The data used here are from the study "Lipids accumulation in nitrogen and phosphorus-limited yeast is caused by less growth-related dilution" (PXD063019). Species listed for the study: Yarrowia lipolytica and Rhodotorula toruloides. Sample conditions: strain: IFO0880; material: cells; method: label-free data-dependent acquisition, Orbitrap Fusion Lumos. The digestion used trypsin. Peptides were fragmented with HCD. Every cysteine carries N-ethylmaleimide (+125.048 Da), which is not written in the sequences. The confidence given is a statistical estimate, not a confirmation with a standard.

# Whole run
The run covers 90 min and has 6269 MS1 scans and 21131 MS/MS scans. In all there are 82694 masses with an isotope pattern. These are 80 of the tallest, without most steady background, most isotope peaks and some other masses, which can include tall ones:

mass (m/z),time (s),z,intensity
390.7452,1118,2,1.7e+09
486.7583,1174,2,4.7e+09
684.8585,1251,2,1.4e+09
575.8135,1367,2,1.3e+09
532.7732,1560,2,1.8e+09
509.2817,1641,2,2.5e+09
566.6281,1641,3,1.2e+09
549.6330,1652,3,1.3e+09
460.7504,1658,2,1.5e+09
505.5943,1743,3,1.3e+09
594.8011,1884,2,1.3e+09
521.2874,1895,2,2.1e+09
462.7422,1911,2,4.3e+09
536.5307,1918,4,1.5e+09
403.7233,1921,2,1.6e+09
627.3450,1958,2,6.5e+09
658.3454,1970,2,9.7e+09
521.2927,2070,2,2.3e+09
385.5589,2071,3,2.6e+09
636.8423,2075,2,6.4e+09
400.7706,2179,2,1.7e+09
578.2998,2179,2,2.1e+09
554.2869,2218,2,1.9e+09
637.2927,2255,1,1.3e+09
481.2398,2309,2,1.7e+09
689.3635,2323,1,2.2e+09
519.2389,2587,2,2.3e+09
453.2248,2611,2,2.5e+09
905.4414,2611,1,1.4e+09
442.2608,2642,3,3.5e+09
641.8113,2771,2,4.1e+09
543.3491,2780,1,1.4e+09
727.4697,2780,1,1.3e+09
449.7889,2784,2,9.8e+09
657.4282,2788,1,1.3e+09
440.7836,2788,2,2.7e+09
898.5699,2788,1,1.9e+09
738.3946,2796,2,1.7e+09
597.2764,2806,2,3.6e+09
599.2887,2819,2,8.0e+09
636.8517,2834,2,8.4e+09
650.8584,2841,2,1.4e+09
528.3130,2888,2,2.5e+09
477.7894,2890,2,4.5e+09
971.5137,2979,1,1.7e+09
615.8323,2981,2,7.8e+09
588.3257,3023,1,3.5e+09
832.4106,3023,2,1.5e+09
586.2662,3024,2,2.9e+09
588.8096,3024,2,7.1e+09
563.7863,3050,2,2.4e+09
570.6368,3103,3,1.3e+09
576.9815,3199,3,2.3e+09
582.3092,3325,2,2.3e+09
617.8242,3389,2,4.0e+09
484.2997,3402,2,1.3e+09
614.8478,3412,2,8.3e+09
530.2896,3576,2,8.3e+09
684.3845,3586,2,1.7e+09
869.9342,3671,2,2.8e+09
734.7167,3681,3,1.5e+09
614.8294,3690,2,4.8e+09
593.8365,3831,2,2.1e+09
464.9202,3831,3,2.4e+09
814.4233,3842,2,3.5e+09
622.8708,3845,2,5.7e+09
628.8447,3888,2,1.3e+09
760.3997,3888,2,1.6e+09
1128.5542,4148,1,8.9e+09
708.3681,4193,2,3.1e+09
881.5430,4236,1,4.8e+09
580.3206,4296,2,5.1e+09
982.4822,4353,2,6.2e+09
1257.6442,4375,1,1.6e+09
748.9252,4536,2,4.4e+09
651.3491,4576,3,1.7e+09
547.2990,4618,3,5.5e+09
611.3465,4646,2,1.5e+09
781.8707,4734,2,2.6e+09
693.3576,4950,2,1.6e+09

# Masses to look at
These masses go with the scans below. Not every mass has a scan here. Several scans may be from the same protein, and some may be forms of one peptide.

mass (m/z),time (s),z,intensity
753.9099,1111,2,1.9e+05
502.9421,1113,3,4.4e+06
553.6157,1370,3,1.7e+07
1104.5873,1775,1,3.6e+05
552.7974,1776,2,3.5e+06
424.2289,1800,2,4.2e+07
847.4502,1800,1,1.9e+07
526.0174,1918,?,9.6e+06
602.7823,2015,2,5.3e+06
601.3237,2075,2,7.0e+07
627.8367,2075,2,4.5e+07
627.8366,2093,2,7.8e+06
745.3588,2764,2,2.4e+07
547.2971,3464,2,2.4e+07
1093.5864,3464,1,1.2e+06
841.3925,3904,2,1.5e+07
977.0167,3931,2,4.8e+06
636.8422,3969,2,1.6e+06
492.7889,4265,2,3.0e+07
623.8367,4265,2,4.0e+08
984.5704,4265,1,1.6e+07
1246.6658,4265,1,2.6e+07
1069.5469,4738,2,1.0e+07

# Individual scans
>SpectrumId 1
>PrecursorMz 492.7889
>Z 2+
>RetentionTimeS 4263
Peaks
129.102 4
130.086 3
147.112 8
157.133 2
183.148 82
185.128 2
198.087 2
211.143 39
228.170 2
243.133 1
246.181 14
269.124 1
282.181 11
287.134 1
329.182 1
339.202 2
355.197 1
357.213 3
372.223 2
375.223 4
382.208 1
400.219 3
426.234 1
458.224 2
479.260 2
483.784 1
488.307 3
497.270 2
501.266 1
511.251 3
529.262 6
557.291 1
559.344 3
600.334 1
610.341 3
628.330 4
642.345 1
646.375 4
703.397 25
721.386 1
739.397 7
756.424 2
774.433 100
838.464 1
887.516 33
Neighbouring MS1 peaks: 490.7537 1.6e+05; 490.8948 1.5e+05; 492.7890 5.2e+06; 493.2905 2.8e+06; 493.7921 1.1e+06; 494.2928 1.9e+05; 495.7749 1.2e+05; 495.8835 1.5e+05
Sequence: PLAGSALEVK
Match probability: 99%
Peaks accounted for: y1-H2O+ = 129.102 | y1-NH3+ = 130.086 | y1+ = 147.112 | int(LA-CO) = 157.133 | a2+ = 183.148 | int(LA) = 185.128 | b2+ = 211.143 | y2-H2O+ = 228.170 | int(LE) = 243.133 | y2+ = 246.181 | b3+ = 282.181 | int(AGSA) = 287.134 | int(LAGS) = 329.182 | b4+ = 339.202 | y3-H2O+ = 357.213 | y3+ = 375.223 | b5+ = 426.234 | b6-H2O+ = 479.260 | p-H2O++ = 483.784 | y4+ = 488.307 | b6+ = 497.270 | y5+ = 559.344 | y6+ = 646.375 | y7+ = 703.397 | b8-H2O+ = 721.386 | b8+ = 739.397 | y8-H2O+ = 756.424 | y8+ = 774.433 | b9+ = 838.464 | y9+ = 887.516

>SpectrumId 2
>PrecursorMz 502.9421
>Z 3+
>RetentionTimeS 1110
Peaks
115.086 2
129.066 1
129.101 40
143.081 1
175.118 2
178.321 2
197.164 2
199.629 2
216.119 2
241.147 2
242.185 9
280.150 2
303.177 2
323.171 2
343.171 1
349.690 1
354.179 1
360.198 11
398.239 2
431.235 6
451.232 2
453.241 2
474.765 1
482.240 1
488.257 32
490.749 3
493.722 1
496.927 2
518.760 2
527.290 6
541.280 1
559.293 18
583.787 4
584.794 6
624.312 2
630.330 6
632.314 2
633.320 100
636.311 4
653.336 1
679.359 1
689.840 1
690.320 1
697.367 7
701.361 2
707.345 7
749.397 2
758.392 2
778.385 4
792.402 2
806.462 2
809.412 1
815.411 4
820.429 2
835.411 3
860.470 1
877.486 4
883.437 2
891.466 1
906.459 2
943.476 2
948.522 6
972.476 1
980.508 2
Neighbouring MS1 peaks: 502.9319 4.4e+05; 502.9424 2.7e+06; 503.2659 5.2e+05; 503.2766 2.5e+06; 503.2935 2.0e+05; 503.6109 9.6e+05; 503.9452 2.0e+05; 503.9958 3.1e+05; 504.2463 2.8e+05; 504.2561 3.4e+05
Sequence: IKPPQQGGAAAGAGGAR
Match probability: 99%
Peaks accounted for: int(AA-CO) = 115.086 | int(GA) = 129.066 | int(AA) = 143.081 | y1+ = 175.118 | y5++ = 216.119 | b2+ = 242.185 | y7++ = 280.150 | y3+ = 303.177 | int(PPQ) = 323.171 | y4-NH3+ = 343.171 | int(PQQ) = 354.179 | y4+ = 360.198 | y5+ = 431.235 | int(PPQQ) = 451.232 | b10++ = 474.765 | y6+ = 488.257 | y7+ = 559.293 | y14++ = 584.794 | y8+ = 630.330 | y15++ = 633.320 | y16++ = 697.367 | y9+ = 701.361 | y10+ = 758.392 | y11+ = 815.411 | b9+ = 877.486 | y12+ = 943.476 | b10+ = 948.522

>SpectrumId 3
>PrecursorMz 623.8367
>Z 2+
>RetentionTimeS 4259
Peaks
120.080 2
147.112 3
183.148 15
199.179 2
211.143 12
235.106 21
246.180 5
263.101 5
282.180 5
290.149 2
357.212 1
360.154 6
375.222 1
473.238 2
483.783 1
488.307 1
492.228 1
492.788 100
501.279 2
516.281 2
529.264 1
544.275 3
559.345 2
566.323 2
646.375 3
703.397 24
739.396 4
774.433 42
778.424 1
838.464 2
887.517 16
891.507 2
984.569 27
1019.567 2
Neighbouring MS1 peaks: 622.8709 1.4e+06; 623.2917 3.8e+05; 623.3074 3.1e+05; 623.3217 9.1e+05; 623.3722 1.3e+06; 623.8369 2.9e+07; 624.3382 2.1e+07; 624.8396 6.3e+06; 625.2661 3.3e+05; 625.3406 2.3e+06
Against scan 1, the neutral mass is about 262.10 Da heavier. The two peak together, so the shorter may have broken off the longer in the ion source. Recurring here: scan 1's y2+, y3+, y4+, y5+, y6+, y7+, y8+ and y9+. Shifted by that mass: that scan's b2+ to 473.238 (b4+ here), b3+ to 544.275 (b5+ here).
Sequence: DFPLAGSALEVK
Match probability: 99%
Peaks accounted for: imm. F = 120.080 | y1+ = 147.112 | int(PL-CO) = 183.148 | int(PL) = 211.143 | a2+ = 235.106 | y2+ = 246.180 | b2+ = 263.101 | int(PLA) = 282.180 | y3-H2O+ = 357.212 | b3+ = 360.154 | y3+ = 375.222 | b4+ = 473.238 | y10-H2O++ = 483.783 | y4+ = 488.307 | y10++ = 492.788 | a5+ = 516.281 | b5+ = 544.275 | y5+ = 559.345 | y11++ = 566.323 | y6+ = 646.375 | y7+ = 703.397 | y8+ = 774.433 | y9+ = 887.517 | y10+ = 984.569

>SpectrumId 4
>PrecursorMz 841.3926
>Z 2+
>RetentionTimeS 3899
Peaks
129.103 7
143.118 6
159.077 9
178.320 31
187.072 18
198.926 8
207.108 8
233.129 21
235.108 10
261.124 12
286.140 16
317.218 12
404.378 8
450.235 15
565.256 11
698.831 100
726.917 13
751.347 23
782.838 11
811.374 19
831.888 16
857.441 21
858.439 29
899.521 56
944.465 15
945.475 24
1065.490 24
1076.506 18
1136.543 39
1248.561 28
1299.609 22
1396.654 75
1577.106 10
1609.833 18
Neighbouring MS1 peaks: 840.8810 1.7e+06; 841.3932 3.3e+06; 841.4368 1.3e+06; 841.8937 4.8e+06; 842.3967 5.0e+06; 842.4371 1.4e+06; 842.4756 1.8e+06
Sequence: DAVPYASNIWDSTSR
Match probability: 99%
Peaks accounted for: a2+ = 159.077 | b2+ = 187.072 | int(PY-CO) = 233.129 | int(YA) = 235.108 | int(PY) = 261.124 | b3+ = 286.140 | y4+ = 450.235 | y5+ = 565.256 | y12++ = 698.831 | y6+ = 751.347 | y9+ = 1065.490 | y10+ = 1136.543 | y11+ = 1299.609 | y12+ = 1396.654

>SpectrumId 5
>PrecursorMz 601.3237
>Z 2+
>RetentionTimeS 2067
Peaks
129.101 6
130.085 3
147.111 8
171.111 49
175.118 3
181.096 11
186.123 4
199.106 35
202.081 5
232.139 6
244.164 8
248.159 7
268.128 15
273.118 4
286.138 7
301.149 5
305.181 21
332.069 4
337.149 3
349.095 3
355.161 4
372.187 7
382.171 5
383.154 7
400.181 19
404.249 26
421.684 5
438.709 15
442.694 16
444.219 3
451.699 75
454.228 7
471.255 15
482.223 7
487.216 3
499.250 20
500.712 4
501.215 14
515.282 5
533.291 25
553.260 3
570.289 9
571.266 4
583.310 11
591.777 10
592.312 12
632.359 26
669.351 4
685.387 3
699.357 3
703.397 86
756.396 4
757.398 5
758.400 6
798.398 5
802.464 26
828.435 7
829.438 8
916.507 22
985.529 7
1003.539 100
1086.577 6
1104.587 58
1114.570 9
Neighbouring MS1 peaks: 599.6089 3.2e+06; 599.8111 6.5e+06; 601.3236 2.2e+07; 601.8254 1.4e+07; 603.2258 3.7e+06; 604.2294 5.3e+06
Sequence: PTSNVAVEVGTK
Match probability: 99%
Peaks accounted for: y1-H2O+ = 129.101 | y1-NH3+ = 130.085 | y1+ = 147.111 | a2+ = 171.111 | b2-H2O+ = 181.096 | b2+ = 199.106 | int(SN) = 202.081 | y2+ = 248.159 | b3-H2O+ = 268.128 | b3+ = 286.138 | int(SNV) = 301.149 | y3+ = 305.181 | a4+ = 372.187 | b4-H2O+ = 382.171 | b4-NH3+ = 383.154 | b4+ = 400.181 | y4+ = 404.249 | a5+ = 471.255 | b5-NH3+ = 482.223 | b5+ = 499.250 | y5-H2O+ = 515.282 | y5+ = 533.291 | b6-NH3+ = 553.260 | b6+ = 570.289 | p-H2O++ = 592.312 | y6+ = 632.359 | b7+ = 669.351 | y7-H2O+ = 685.387 | y7+ = 703.397 | b8+ = 798.398 | y8+ = 802.464 | y9+ = 916.507 | y10-H2O+ = 985.529 | y10+ = 1003.539 | y11-H2O+ = 1086.577 | y11+ = 1104.587

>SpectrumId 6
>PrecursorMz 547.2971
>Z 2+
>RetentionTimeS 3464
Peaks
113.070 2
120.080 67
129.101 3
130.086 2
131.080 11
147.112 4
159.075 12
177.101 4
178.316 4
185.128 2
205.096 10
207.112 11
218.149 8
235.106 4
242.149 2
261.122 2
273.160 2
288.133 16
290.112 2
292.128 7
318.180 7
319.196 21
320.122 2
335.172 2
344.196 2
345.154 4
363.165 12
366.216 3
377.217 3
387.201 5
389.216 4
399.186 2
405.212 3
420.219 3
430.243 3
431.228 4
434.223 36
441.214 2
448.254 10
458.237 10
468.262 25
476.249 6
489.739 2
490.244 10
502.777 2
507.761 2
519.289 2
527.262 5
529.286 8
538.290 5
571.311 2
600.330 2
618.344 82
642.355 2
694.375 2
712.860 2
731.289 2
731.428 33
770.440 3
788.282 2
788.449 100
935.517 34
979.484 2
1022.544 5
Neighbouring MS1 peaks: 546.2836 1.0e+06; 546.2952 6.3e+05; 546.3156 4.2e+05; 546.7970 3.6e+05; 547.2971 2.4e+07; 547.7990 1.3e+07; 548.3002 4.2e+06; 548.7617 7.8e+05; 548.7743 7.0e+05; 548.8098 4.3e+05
Sequence: ASFGLALDTAK
Match probability: 99%
Peaks accounted for: imm. F = 120.080 | y1-H2O+ = 129.101 | y1-NH3+ = 130.086 | a2+ = 131.080 | y1+ = 147.112 | b2+ = 159.075 | int(FG-CO) = 177.101 | int(LA) = 185.128 | int(FG) = 205.096 | int(SF-CO) = 207.112 | y2+ = 218.149 | int(SF) = 235.106 | int(GLA) = 242.149 | b3-H2O+ = 288.133 | int(SFG) = 292.128 | int(FGL) = 318.180 | y3+ = 319.196 | a4+ = 335.172 | b4-H2O+ = 345.154 | b4+ = 363.165 | y7++ = 366.216 | int(FGLA) = 389.216 | int(SFGL) = 405.212 | y4+ = 434.223 | a5+ = 448.254 | b5-H2O+ = 458.237 | y9++ = 468.262 | b5+ = 476.249 | y10-H2O++ = 502.777 | p-H2O++ = 538.290 | y6-H2O+ = 600.330 | y6+ = 618.344 | b7-H2O+ = 642.355 | y7+ = 731.428 | y8-H2O+ = 770.440 | y8+ = 788.449 | y9+ = 935.517 | y10+ = 1022.544

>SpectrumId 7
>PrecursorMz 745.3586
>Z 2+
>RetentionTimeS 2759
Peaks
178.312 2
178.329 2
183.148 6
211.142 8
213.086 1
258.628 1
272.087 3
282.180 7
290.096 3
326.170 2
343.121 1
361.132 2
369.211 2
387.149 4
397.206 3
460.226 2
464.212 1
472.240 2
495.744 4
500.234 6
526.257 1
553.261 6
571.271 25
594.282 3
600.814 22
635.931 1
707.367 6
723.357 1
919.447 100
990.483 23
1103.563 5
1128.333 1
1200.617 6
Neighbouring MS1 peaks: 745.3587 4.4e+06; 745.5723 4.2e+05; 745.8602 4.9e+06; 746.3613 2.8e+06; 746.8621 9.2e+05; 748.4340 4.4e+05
Sequence: SSDPLAPDLSSSASR
Match probability: 90%
Peaks accounted for: int(PL-CO) = 183.148 | int(PL) = 211.142 | int(DP) = 213.086 | b3-H2O+ = 272.087 | int(PLA) = 282.180 | b3+ = 290.096 | int(DPL) = 326.170 | b4+ = 387.149 | int(DPLA) = 397.206 | y9++ = 460.226 | a5+ = 472.240 | y10++ = 495.744 | b5+ = 500.234 | b6-H2O+ = 553.261 | b6+ = 571.271 | y6+ = 594.282 | y12++ = 600.814 | y7+ = 707.367 | y9+ = 919.447 | y10+ = 990.483 | y11+ = 1103.563 | y12+ = 1200.617

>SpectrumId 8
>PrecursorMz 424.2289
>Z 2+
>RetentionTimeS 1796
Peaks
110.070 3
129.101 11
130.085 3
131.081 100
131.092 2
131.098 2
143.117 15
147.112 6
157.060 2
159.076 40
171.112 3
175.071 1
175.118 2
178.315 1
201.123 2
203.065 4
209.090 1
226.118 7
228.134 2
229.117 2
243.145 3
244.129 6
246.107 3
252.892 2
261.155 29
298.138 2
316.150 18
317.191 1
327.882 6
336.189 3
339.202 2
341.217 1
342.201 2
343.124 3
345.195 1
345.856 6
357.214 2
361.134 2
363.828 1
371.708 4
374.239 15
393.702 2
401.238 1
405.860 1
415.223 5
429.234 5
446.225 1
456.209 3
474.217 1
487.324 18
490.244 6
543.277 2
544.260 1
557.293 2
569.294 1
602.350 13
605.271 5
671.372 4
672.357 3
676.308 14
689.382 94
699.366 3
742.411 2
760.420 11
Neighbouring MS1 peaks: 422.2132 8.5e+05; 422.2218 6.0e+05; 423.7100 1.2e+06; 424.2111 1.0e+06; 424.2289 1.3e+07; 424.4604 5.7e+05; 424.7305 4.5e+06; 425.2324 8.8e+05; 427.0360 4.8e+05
Sequence: SASDLLNK
Match probability: 99%
Peaks accounted for: y1-H2O+ = 129.101 | y1-NH3+ = 130.085 | a2+ = 131.081 | y1+ = 147.112 | b2+ = 159.076 | int(SD-CO) = 175.071 | int(DL-CO) = 201.123 | int(SD) = 203.065 | int(LN) = 228.134 | int(DL) = 229.117 | y2-H2O+ = 243.145 | y2-NH3+ = 244.129 | b3+ = 246.107 | y2+ = 261.155 | int(SDL-H2O) = 298.138 | int(SDL) = 316.150 | y6-H2O++ = 336.189 | int(LLN) = 341.217 | int(DLL) = 342.201 | b4-H2O+ = 343.124 | y6++ = 345.195 | y3-NH3+ = 357.214 | b4+ = 361.134 | y7-H2O++ = 371.708 | y3+ = 374.239 | p-H2O++ = 415.223 | int(SDLL) = 429.234 | a5+ = 446.225 | b5-H2O+ = 456.209 | b5+ = 474.217 | y4+ = 487.324 | b6-H2O+ = 569.294 | y5+ = 602.350 | y6-H2O+ = 671.372 | y6-NH3+ = 672.357 | y6+ = 689.382 | y7-H2O+ = 742.411 | y7+ = 760.420

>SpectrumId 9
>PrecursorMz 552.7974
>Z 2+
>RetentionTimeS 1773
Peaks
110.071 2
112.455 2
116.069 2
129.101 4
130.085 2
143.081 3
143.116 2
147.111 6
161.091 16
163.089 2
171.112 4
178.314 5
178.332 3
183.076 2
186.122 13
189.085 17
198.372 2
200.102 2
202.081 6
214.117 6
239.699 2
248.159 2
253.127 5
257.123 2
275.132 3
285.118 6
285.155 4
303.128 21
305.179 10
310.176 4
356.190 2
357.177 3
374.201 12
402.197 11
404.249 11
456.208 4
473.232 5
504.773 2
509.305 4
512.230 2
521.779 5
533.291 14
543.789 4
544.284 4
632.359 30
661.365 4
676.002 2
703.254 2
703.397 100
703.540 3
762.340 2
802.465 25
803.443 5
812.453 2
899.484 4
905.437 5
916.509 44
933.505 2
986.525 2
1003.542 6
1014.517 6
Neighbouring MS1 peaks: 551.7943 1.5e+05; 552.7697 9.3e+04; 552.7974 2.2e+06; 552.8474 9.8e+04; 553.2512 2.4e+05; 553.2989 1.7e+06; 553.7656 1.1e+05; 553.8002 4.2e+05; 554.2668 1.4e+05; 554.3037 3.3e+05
Relative to scan 5, this peptide measures about 97.05 Da lighter. The peaks in common include that scan's y3+, y4+, y5+, y6+, y7+, y8+, y9+ and y10+. Moved by the same mass: scan 5's b3+ to 189.085 (b2+ here), b4+ to 303.128 (b3+ here), b5+ to 402.197 (b4+ here), b6+ to 473.232 (b5+ here).
Sequence: TSNVAVEVGTK
Match probability: 99%
Peaks accounted for: y1-H2O+ = 129.101 | y1-NH3+ = 130.085 | int(VA-CO) = 143.116 | y1+ = 147.111 | a2+ = 161.091 | int(VA) = 171.112 | int(NV-CO) = 186.122 | b2+ = 189.085 | int(SN) = 202.081 | int(NV) = 214.117 | y2+ = 248.159 | a3+ = 275.132 | b3-H2O+ = 285.118 | int(NVA) = 285.155 | b3+ = 303.128 | y3+ = 305.179 | a4+ = 374.201 | b4+ = 402.197 | y4+ = 404.249 | b5-NH3+ = 456.208 | b5+ = 473.232 | y5+ = 533.291 | p-H2O++ = 543.789 | p-NH3++ = 544.284 | y6+ = 632.359 | y7+ = 703.397 | y8+ = 802.465 | y9-NH3+ = 899.484 | y9+ = 916.509 | y10-NH3+ = 986.525 | y10+ = 1003.542

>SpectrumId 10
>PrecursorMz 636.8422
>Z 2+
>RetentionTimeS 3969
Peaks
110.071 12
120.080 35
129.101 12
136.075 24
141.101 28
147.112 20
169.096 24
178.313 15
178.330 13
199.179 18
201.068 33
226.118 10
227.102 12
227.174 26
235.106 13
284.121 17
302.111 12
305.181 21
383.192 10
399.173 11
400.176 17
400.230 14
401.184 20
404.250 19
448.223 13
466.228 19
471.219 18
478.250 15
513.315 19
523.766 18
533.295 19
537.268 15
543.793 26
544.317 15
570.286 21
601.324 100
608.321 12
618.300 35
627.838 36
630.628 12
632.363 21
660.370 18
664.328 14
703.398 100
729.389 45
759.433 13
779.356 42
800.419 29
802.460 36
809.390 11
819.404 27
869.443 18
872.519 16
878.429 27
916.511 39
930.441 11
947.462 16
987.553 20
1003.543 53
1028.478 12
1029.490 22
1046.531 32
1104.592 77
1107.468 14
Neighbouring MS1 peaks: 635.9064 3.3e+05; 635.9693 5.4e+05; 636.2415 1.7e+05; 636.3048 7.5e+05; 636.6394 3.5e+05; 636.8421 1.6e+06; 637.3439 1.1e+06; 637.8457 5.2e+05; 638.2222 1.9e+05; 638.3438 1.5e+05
Against scan 5, this peptide measures about 71.04 Da heavier. Shared peaks include that scan's y4+, y5+, y6+, y7+, y8+, y9+, y10+ and y11+. Shifted by that mass: that scan's b4+ to 471.219 (b5+ here), b5+ to 570.286 (b6+ here), b8+ to 869.443 (b9+ here).
Sequence: APTSNVAVEVGTK
Match probability: 99%
Peaks accounted for: y1-H2O+ = 129.101 | a2+ = 141.101 | y1+ = 147.112 | b2+ = 169.096 | y3+ = 305.181 | y4+ = 404.250 | b5+ = 471.219 | y5+ = 533.295 | y11-H2O++ = 543.793 | b6+ = 570.286 | y12++ = 601.324 | p-H2O++ = 627.838 | y6+ = 632.363 | y7+ = 703.398 | y8+ = 802.460 | b9+ = 869.443 | y9+ = 916.511 | y10+ = 1003.543 | y11+ = 1104.592

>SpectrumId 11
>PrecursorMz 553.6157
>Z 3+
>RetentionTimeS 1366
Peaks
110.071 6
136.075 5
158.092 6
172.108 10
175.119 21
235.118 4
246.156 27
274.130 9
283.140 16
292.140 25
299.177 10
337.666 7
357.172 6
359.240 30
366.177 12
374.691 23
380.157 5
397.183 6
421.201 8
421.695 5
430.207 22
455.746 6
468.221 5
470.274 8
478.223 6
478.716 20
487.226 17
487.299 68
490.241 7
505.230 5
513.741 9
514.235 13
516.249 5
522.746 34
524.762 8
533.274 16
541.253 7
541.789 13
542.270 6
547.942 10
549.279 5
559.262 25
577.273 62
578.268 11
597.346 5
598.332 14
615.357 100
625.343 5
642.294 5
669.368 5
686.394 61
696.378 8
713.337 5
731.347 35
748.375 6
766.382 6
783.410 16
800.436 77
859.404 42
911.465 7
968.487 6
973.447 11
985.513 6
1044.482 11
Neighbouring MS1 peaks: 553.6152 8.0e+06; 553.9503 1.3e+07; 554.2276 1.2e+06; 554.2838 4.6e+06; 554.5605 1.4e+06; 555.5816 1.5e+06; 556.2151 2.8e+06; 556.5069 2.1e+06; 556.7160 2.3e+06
Sequence: GPHPTSPGQNAQQLAR
Match probability: 99%
Peaks accounted for: imm. H = 110.071 | y1-NH3+ = 158.092 | y1+ = 175.119 | int(PH) = 235.118 | y2+ = 246.156 | b3-H2O+ = 274.130 | int(PGQ) = 283.140 | b3+ = 292.140 | b7++ = 337.666 | b8-H2O++ = 357.172 | y3+ = 359.240 | b8++ = 366.177 | int(PGQN) = 397.183 | b9-H2O++ = 421.201 | b9-NH3++ = 421.695 | b9++ = 430.207 | int(PGQNA) = 468.221 | y4-NH3+ = 470.274 | b10-H2O++ = 478.223 | b10-NH3++ = 478.716 | b10++ = 487.226 | y4+ = 487.299 | b5+ = 490.241 | b11-H2O++ = 513.741 | b11-NH3++ = 514.235 | b11++ = 522.746 | y10-NH3++ = 533.274 | y10++ = 541.789 | p-NH3+++ = 547.942 | a6+ = 549.279 | b6-H2O+ = 559.262 | b6+ = 577.273 | b12-NH3++ = 578.268 | y5-NH3+ = 598.332 | y5+ = 615.357 | b13-NH3++ = 642.294 | y6-NH3+ = 669.368 | y6+ = 686.394 | b8-H2O+ = 713.337 | b8+ = 731.347 | y7-NH3+ = 783.410 | y7+ = 800.436 | b9+ = 859.404 | y8-NH3+ = 911.465 | y9-NH3+ = 968.487 | b10+ = 973.447 | y9+ = 985.513 | b11+ = 1044.482

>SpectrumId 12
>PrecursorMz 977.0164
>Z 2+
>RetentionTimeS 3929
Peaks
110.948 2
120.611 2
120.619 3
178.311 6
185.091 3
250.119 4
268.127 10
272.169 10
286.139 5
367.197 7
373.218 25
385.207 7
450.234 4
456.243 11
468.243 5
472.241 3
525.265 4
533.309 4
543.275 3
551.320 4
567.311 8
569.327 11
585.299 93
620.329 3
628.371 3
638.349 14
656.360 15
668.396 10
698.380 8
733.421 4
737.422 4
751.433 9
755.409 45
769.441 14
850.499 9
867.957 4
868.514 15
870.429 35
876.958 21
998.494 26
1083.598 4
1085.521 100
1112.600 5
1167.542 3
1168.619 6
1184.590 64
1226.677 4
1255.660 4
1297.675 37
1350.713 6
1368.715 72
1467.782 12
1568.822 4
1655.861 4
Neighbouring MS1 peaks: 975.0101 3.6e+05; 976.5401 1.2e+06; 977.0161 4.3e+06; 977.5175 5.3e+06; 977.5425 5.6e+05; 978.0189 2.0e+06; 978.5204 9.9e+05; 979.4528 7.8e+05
Sequence: LSPSTVALVSQN[Deamidated]GIPDTPR
Match probability: 99%
Peaks accounted for: int(SP) = 185.091 | int(PST-H2O) = 268.127 | y2+ = 272.169 | int(PST) = 286.139 | b4-H2O+ = 367.197 | y3+ = 373.218 | b4+ = 385.207 | int(PSTVA) = 456.243 | b5-H2O+ = 468.243 | b6-H2O+ = 567.311 | int(PSTVAL) = 569.327 | y5+ = 585.299 | b7-H2O+ = 638.349 | b7+ = 656.360 | y6+ = 698.380 | b8-H2O+ = 751.433 | y7+ = 755.409 | b8+ = 769.441 | b9-H2O+ = 850.499 | y17-H2O++ = 867.957 | b9+ = 868.514 | y8+ = 870.429 | y17++ = 876.958 | y9+ = 998.494 | b11+ = 1083.598 | y10+ = 1085.521 | y11-NH3+ = 1167.542 | y11+ = 1184.590 | b13+ = 1255.660 | y12+ = 1297.675 | b14-H2O+ = 1350.713 | b14+ = 1368.715 | y14+ = 1467.782 | y15+ = 1568.822 | y16+ = 1655.861

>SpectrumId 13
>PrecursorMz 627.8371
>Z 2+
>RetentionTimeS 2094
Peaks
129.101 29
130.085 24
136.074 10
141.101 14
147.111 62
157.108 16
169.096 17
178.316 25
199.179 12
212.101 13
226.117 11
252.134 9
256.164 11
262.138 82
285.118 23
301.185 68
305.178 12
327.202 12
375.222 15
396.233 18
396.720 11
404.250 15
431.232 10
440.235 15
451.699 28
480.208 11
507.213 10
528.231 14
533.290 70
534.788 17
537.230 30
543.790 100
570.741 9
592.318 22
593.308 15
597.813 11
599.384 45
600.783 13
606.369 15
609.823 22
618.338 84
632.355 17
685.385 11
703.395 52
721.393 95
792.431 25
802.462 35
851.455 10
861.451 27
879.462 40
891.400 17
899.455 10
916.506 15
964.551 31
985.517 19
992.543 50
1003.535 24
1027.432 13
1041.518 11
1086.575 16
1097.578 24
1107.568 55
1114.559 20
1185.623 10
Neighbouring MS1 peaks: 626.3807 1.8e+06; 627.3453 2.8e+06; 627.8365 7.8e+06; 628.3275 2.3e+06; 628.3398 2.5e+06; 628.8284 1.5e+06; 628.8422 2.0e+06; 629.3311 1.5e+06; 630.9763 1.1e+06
Relative to scan 10, the neutral mass is about 18.01 Da lighter. Shared peaks include that scan's y3+, y4+, y5+, y6+, y7+, y8+, y9+ and y10+. Moved by the same mass, divided by the ion's charge: that scan's y11+ to 1086.575, y12++ to 592.318.
Sequence: APT[Dehydrated]SNVAVEVGTK
Match probability: 75%
Could also be: APTS[Dehydrated]NVAVEVGTK (prob. 15%)
These differ only in where the modification sits.
Peaks accounted for (best match): y1-H2O+ = 129.101 | y1-NH3+ = 130.085 | a2+ = 141.101 | y1+ = 147.111 | b2+ = 169.096 | b3+ = 252.134 | int(T[Dehydrated]SN) = 285.118 | y3+ = 305.178 | y4+ = 404.250 | y5+ = 533.290 | y11-H2O++ = 534.788 | y11++ = 543.790 | y12++ = 592.318 | y6+ = 632.355 | y7-H2O+ = 685.385 | y7+ = 703.395 | y8+ = 802.462 | y9+ = 916.506 | y10-H2O+ = 985.517 | y10+ = 1003.535 | y11+ = 1086.575

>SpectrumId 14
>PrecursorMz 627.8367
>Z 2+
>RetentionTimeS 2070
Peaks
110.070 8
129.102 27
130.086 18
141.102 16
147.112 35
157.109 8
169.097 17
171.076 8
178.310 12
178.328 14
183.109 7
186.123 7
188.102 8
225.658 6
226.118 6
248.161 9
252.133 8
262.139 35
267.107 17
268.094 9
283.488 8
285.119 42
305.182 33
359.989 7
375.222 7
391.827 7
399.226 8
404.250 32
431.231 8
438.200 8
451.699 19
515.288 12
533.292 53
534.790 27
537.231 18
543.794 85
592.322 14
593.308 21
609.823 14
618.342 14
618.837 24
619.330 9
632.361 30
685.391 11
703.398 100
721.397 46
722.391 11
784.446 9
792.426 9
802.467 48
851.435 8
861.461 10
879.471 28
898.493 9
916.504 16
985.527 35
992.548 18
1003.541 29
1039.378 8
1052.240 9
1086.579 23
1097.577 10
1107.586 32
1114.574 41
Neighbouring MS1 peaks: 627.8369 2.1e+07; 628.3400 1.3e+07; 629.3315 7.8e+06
Compared with scan 10, this peptide measures about 18.01 Da lighter. Recurring here: scan 10's y3+, y4+, y5+, y6+, y7+, y8+, y9+ and y10+. Shifted by that mass, divided by the ion's charge: scan 10's y11+ to 1086.579, y12++ to 592.322.
Sequence: APT[Dehydrated]SNVAVEVGTK
Match probability: 70%
Could also be: APTS[Dehydrated]NVAVEVGTK (prob. 15%)
These differ only in where the modification sits.
Peaks accounted for (best match): y1-H2O+ = 129.102 | y1-NH3+ = 130.086 | a2+ = 141.102 | y1+ = 147.112 | b2+ = 169.097 | int(T[Dehydrated]S) = 171.076 | y2+ = 248.161 | b3+ = 252.133 | int(T[Dehydrated]SN-H2O) = 267.107 | int(T[Dehydrated]SN) = 285.119 | y3+ = 305.182 | int(VAVE) = 399.226 | y4+ = 404.250 | y5-H2O+ = 515.288 | y5+ = 533.292 | y11-H2O++ = 534.790 | y11++ = 543.794 | y12++ = 592.322 | p-H2O++ = 618.837 | p-NH3++ = 619.330 | y6+ = 632.361 | y7-H2O+ = 685.391 | y7+ = 703.398 | y8+ = 802.467 | y9-H2O+ = 898.493 | y9+ = 916.504 | y10-H2O+ = 985.527 | y10+ = 1003.541 | y11+ = 1086.579

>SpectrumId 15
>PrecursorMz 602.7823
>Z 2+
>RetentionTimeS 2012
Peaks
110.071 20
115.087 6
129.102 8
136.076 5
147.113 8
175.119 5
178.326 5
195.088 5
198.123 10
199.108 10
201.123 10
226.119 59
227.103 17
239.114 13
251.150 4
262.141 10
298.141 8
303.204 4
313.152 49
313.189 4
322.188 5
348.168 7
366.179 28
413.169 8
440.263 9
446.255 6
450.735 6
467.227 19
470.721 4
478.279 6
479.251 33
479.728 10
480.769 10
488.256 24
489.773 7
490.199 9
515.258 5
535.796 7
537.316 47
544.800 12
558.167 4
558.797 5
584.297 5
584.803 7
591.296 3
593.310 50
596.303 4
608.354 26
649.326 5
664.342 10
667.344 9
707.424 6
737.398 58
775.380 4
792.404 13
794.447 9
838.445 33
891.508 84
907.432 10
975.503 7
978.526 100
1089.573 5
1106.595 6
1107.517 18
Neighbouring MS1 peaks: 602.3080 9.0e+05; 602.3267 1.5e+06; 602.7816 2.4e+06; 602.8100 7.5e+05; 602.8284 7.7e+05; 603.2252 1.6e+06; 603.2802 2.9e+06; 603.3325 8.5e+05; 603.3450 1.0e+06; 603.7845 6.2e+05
Sequence: PEADQGEGVFR
Match probability: 90%
Peaks accounted for: y1+ = 175.119 | a2+ = 199.108 | b2+ = 227.103 | b3+ = 298.141 | y2+ = 322.188 | b4+ = 413.169 | y4+ = 478.279 | y6+ = 664.342 | y7-NH3+ = 775.380 | y7+ = 792.404 | y8+ = 907.432 | y10+ = 1107.517

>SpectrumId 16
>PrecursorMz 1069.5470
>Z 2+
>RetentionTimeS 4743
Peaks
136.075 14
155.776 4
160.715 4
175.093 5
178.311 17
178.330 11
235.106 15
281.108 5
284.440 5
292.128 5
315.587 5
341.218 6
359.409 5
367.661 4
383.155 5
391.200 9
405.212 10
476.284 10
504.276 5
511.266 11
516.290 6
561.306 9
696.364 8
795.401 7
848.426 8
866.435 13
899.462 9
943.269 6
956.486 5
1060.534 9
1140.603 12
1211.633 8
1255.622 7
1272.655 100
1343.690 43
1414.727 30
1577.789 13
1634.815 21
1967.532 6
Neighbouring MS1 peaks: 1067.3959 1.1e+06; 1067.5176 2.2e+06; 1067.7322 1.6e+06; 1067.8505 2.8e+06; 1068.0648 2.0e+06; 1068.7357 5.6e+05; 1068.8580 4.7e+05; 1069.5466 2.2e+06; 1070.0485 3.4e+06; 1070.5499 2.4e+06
Sequence: YAVGLGYAAPSYTVTLHGLAN
Match probability: 90%
Peaks accounted for: imm. Y = 136.075 | b2+ = 235.106 | int(GYA) = 292.128 | int(AVGL) = 341.218 | b4+ = 391.200 | int(LGYA) = 405.212 | a5+ = 476.284 | b5+ = 504.276 | y5+ = 511.266 | b6+ = 561.306 | b8+ = 795.401 | b9-H2O+ = 848.426 | b9+ = 866.435 | p-H2O++ = 1060.534 | y12-NH3+ = 1255.622 | y12+ = 1272.655 | y13+ = 1343.690 | y14+ = 1414.727 | y15+ = 1577.789 | y16+ = 1634.815

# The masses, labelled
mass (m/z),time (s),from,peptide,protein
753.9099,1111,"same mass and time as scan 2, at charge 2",IKPPQQGGAAAGAGGAR,INO80 complex subunit B-like conserved region domain-containing protein (A0A2T0A1Z0)
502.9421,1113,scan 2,IKPPQQGGAAAGAGGAR,INO80 complex subunit B-like conserved region domain-containing protein (A0A2T0A1Z0)
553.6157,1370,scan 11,GPHPTSPGQNAQQLAR,3-hydroxy-3-methylglutaryl coenzyme A reductase (A0A2T0A2L5)
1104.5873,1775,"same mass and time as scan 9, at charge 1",TSNVAVEVGTK,BY PROTMAP: gi|472585755|gb|EMS23306.1| voltage-dependent ion-selective channel [Rhodosporidium toruloides NP11] gi|647400558|emb|CDR46128.1| RHTO0S12e00760g1_1 [Rhodosporidium toruloides] (A0A0K3CMF3)
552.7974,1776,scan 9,TSNVAVEVGTK,BY PROTMAP: gi|472585755|gb|EMS23306.1| voltage-dependent ion-selective channel [Rhodosporidium toruloides NP11] gi|647400558|emb|CDR46128.1| RHTO0S12e00760g1_1 [Rhodosporidium toruloides] (A0A0K3CMF3)
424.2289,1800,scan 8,SASDLLNK,BY PROTMAP: gi|472585755|gb|EMS23306.1| voltage-dependent ion-selective channel [Rhodosporidium toruloides NP11] gi|647400558|emb|CDR46128.1| RHTO0S12e00760g1_1 [Rhodosporidium toruloides] (A0A0K3CMF3)
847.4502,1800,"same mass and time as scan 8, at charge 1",SASDLLNK,BY PROTMAP: gi|472585755|gb|EMS23306.1| voltage-dependent ion-selective channel [Rhodosporidium toruloides NP11] gi|647400558|emb|CDR46128.1| RHTO0S12e00760g1_1 [Rhodosporidium toruloides] (A0A0K3CMF3)
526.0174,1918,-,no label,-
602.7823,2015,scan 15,PEADQGEGVFR,INO80 complex subunit B-like conserved region domain-containing protein (A0A2T0A1Z0)
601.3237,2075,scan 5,PTSNVAVEVGTK,BY PROTMAP: gi|472585755|gb|EMS23306.1| voltage-dependent ion-selective channel [Rhodosporidium toruloides NP11] gi|647400558|emb|CDR46128.1| RHTO0S12e00760g1_1 [Rhodosporidium toruloides] (A0A0K3CMF3)
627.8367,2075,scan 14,APT[Dehydrated]SNVAVEVGTK (site uncertain),BY PROTMAP: gi|472585755|gb|EMS23306.1| voltage-dependent ion-selective channel [Rhodosporidium toruloides NP11] gi|647400558|emb|CDR46128.1| RHTO0S12e00760g1_1 [Rhodosporidium toruloides] (A0A0K3CMF3)
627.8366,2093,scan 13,APT[Dehydrated]SNVAVEVGTK (site uncertain),BY PROTMAP: gi|472585755|gb|EMS23306.1| voltage-dependent ion-selective channel [Rhodosporidium toruloides NP11] gi|647400558|emb|CDR46128.1| RHTO0S12e00760g1_1 [Rhodosporidium toruloides] (A0A0K3CMF3)
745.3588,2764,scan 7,SSDPLAPDLSSSASR,phosphoinositide 5-phosphatase (A0A2T0A6Y6)
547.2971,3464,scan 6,ASFGLALDTAK,BY PROTMAP: gi|472585755|gb|EMS23306.1| voltage-dependent ion-selective channel [Rhodosporidium toruloides NP11] gi|647400558|emb|CDR46128.1| RHTO0S12e00760g1_1 [Rhodosporidium toruloides] (A0A0K3CMF3)
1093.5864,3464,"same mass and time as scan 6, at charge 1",ASFGLALDTAK,BY PROTMAP: gi|472585755|gb|EMS23306.1| voltage-dependent ion-selective channel [Rhodosporidium toruloides NP11] gi|647400558|emb|CDR46128.1| RHTO0S12e00760g1_1 [Rhodosporidium toruloides] (A0A0K3CMF3)
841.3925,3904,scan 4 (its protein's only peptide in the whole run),DAVPYASNIWDSTSR,glycogenin glucosyltransferase (A0A0K3CE13) (rests on one peptide)
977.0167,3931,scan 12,LSPSTVALVSQN[Deamidated]GIPDTPR,3-hydroxy-3-methylglutaryl coenzyme A reductase (A0A2T0A2L5)
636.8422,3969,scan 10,APTSNVAVEVGTK,BY PROTMAP: gi|472585755|gb|EMS23306.1| voltage-dependent ion-selective channel [Rhodosporidium toruloides NP11] gi|647400558|emb|CDR46128.1| RHTO0S12e00760g1_1 [Rhodosporidium toruloides] (A0A0K3CMF3)
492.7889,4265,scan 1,PLAGSALEVK,BY PROTMAP: gi|472585755|gb|EMS23306.1| voltage-dependent ion-selective channel [Rhodosporidium toruloides NP11] gi|647400558|emb|CDR46128.1| RHTO0S12e00760g1_1 [Rhodosporidium toruloides] (A0A0K3CMF3)
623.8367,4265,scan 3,DFPLAGSALEVK,BY PROTMAP: gi|472585755|gb|EMS23306.1| voltage-dependent ion-selective channel [Rhodosporidium toruloides NP11] gi|647400558|emb|CDR46128.1| RHTO0S12e00760g1_1 [Rhodosporidium toruloides] (A0A0K3CMF3)
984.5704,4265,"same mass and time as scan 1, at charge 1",PLAGSALEVK,BY PROTMAP: gi|472585755|gb|EMS23306.1| voltage-dependent ion-selective channel [Rhodosporidium toruloides NP11] gi|647400558|emb|CDR46128.1| RHTO0S12e00760g1_1 [Rhodosporidium toruloides] (A0A0K3CMF3)
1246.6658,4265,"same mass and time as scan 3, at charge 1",DFPLAGSALEVK,BY PROTMAP: gi|472585755|gb|EMS23306.1| voltage-dependent ion-selective channel [Rhodosporidium toruloides NP11] gi|647400558|emb|CDR46128.1| RHTO0S12e00760g1_1 [Rhodosporidium toruloides] (A0A0K3CMF3)
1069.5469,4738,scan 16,YAVGLGYAAPSYTVTLHGLAN,BY PROTMAP: gi|472585755|gb|EMS23306.1| voltage-dependent ion-selective channel [Rhodosporidium toruloides NP11] gi|647400558|emb|CDR46128.1| RHTO0S12e00760g1_1 [Rhodosporidium toruloides] (A0A0K3CMF3)

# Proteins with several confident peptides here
- Scans 1, 3, 5, 6, 8, 9, 10, 13, 14 and 16: 8 peptides of BY PROTMAP: gi|472585755|gb|EMS23306.1| voltage-dependent ion-selective channel [Rhodosporidium toruloides NP11] gi|647400558|emb|CDR46128.1| RHTO0S12e00760g1_1 [Rhodosporidium toruloides] (FGENESH: predicted gene_14.240, A0A0K3CMF3). These scans cover residues 20-39, 173-193, 221-233 and 266-276 of its 292 residues.
- Scans 2 and 15: 2 peptides of INO80 complex subunit B-like conserved region domain-containing protein (AAT19DRAFT_9367, A0A2T0A1Z0). These scans cover residues 105-121 and 552-562 of its 622 residues.
- Scans 11 and 12: 2 peptides of 3-hydroxy-3-methylglutaryl coenzyme A reductase (AAT19DRAFT_9574, A0A2T0A2L5). These scans cover residues 829-847 and 1229-1244 of its 1313 residues.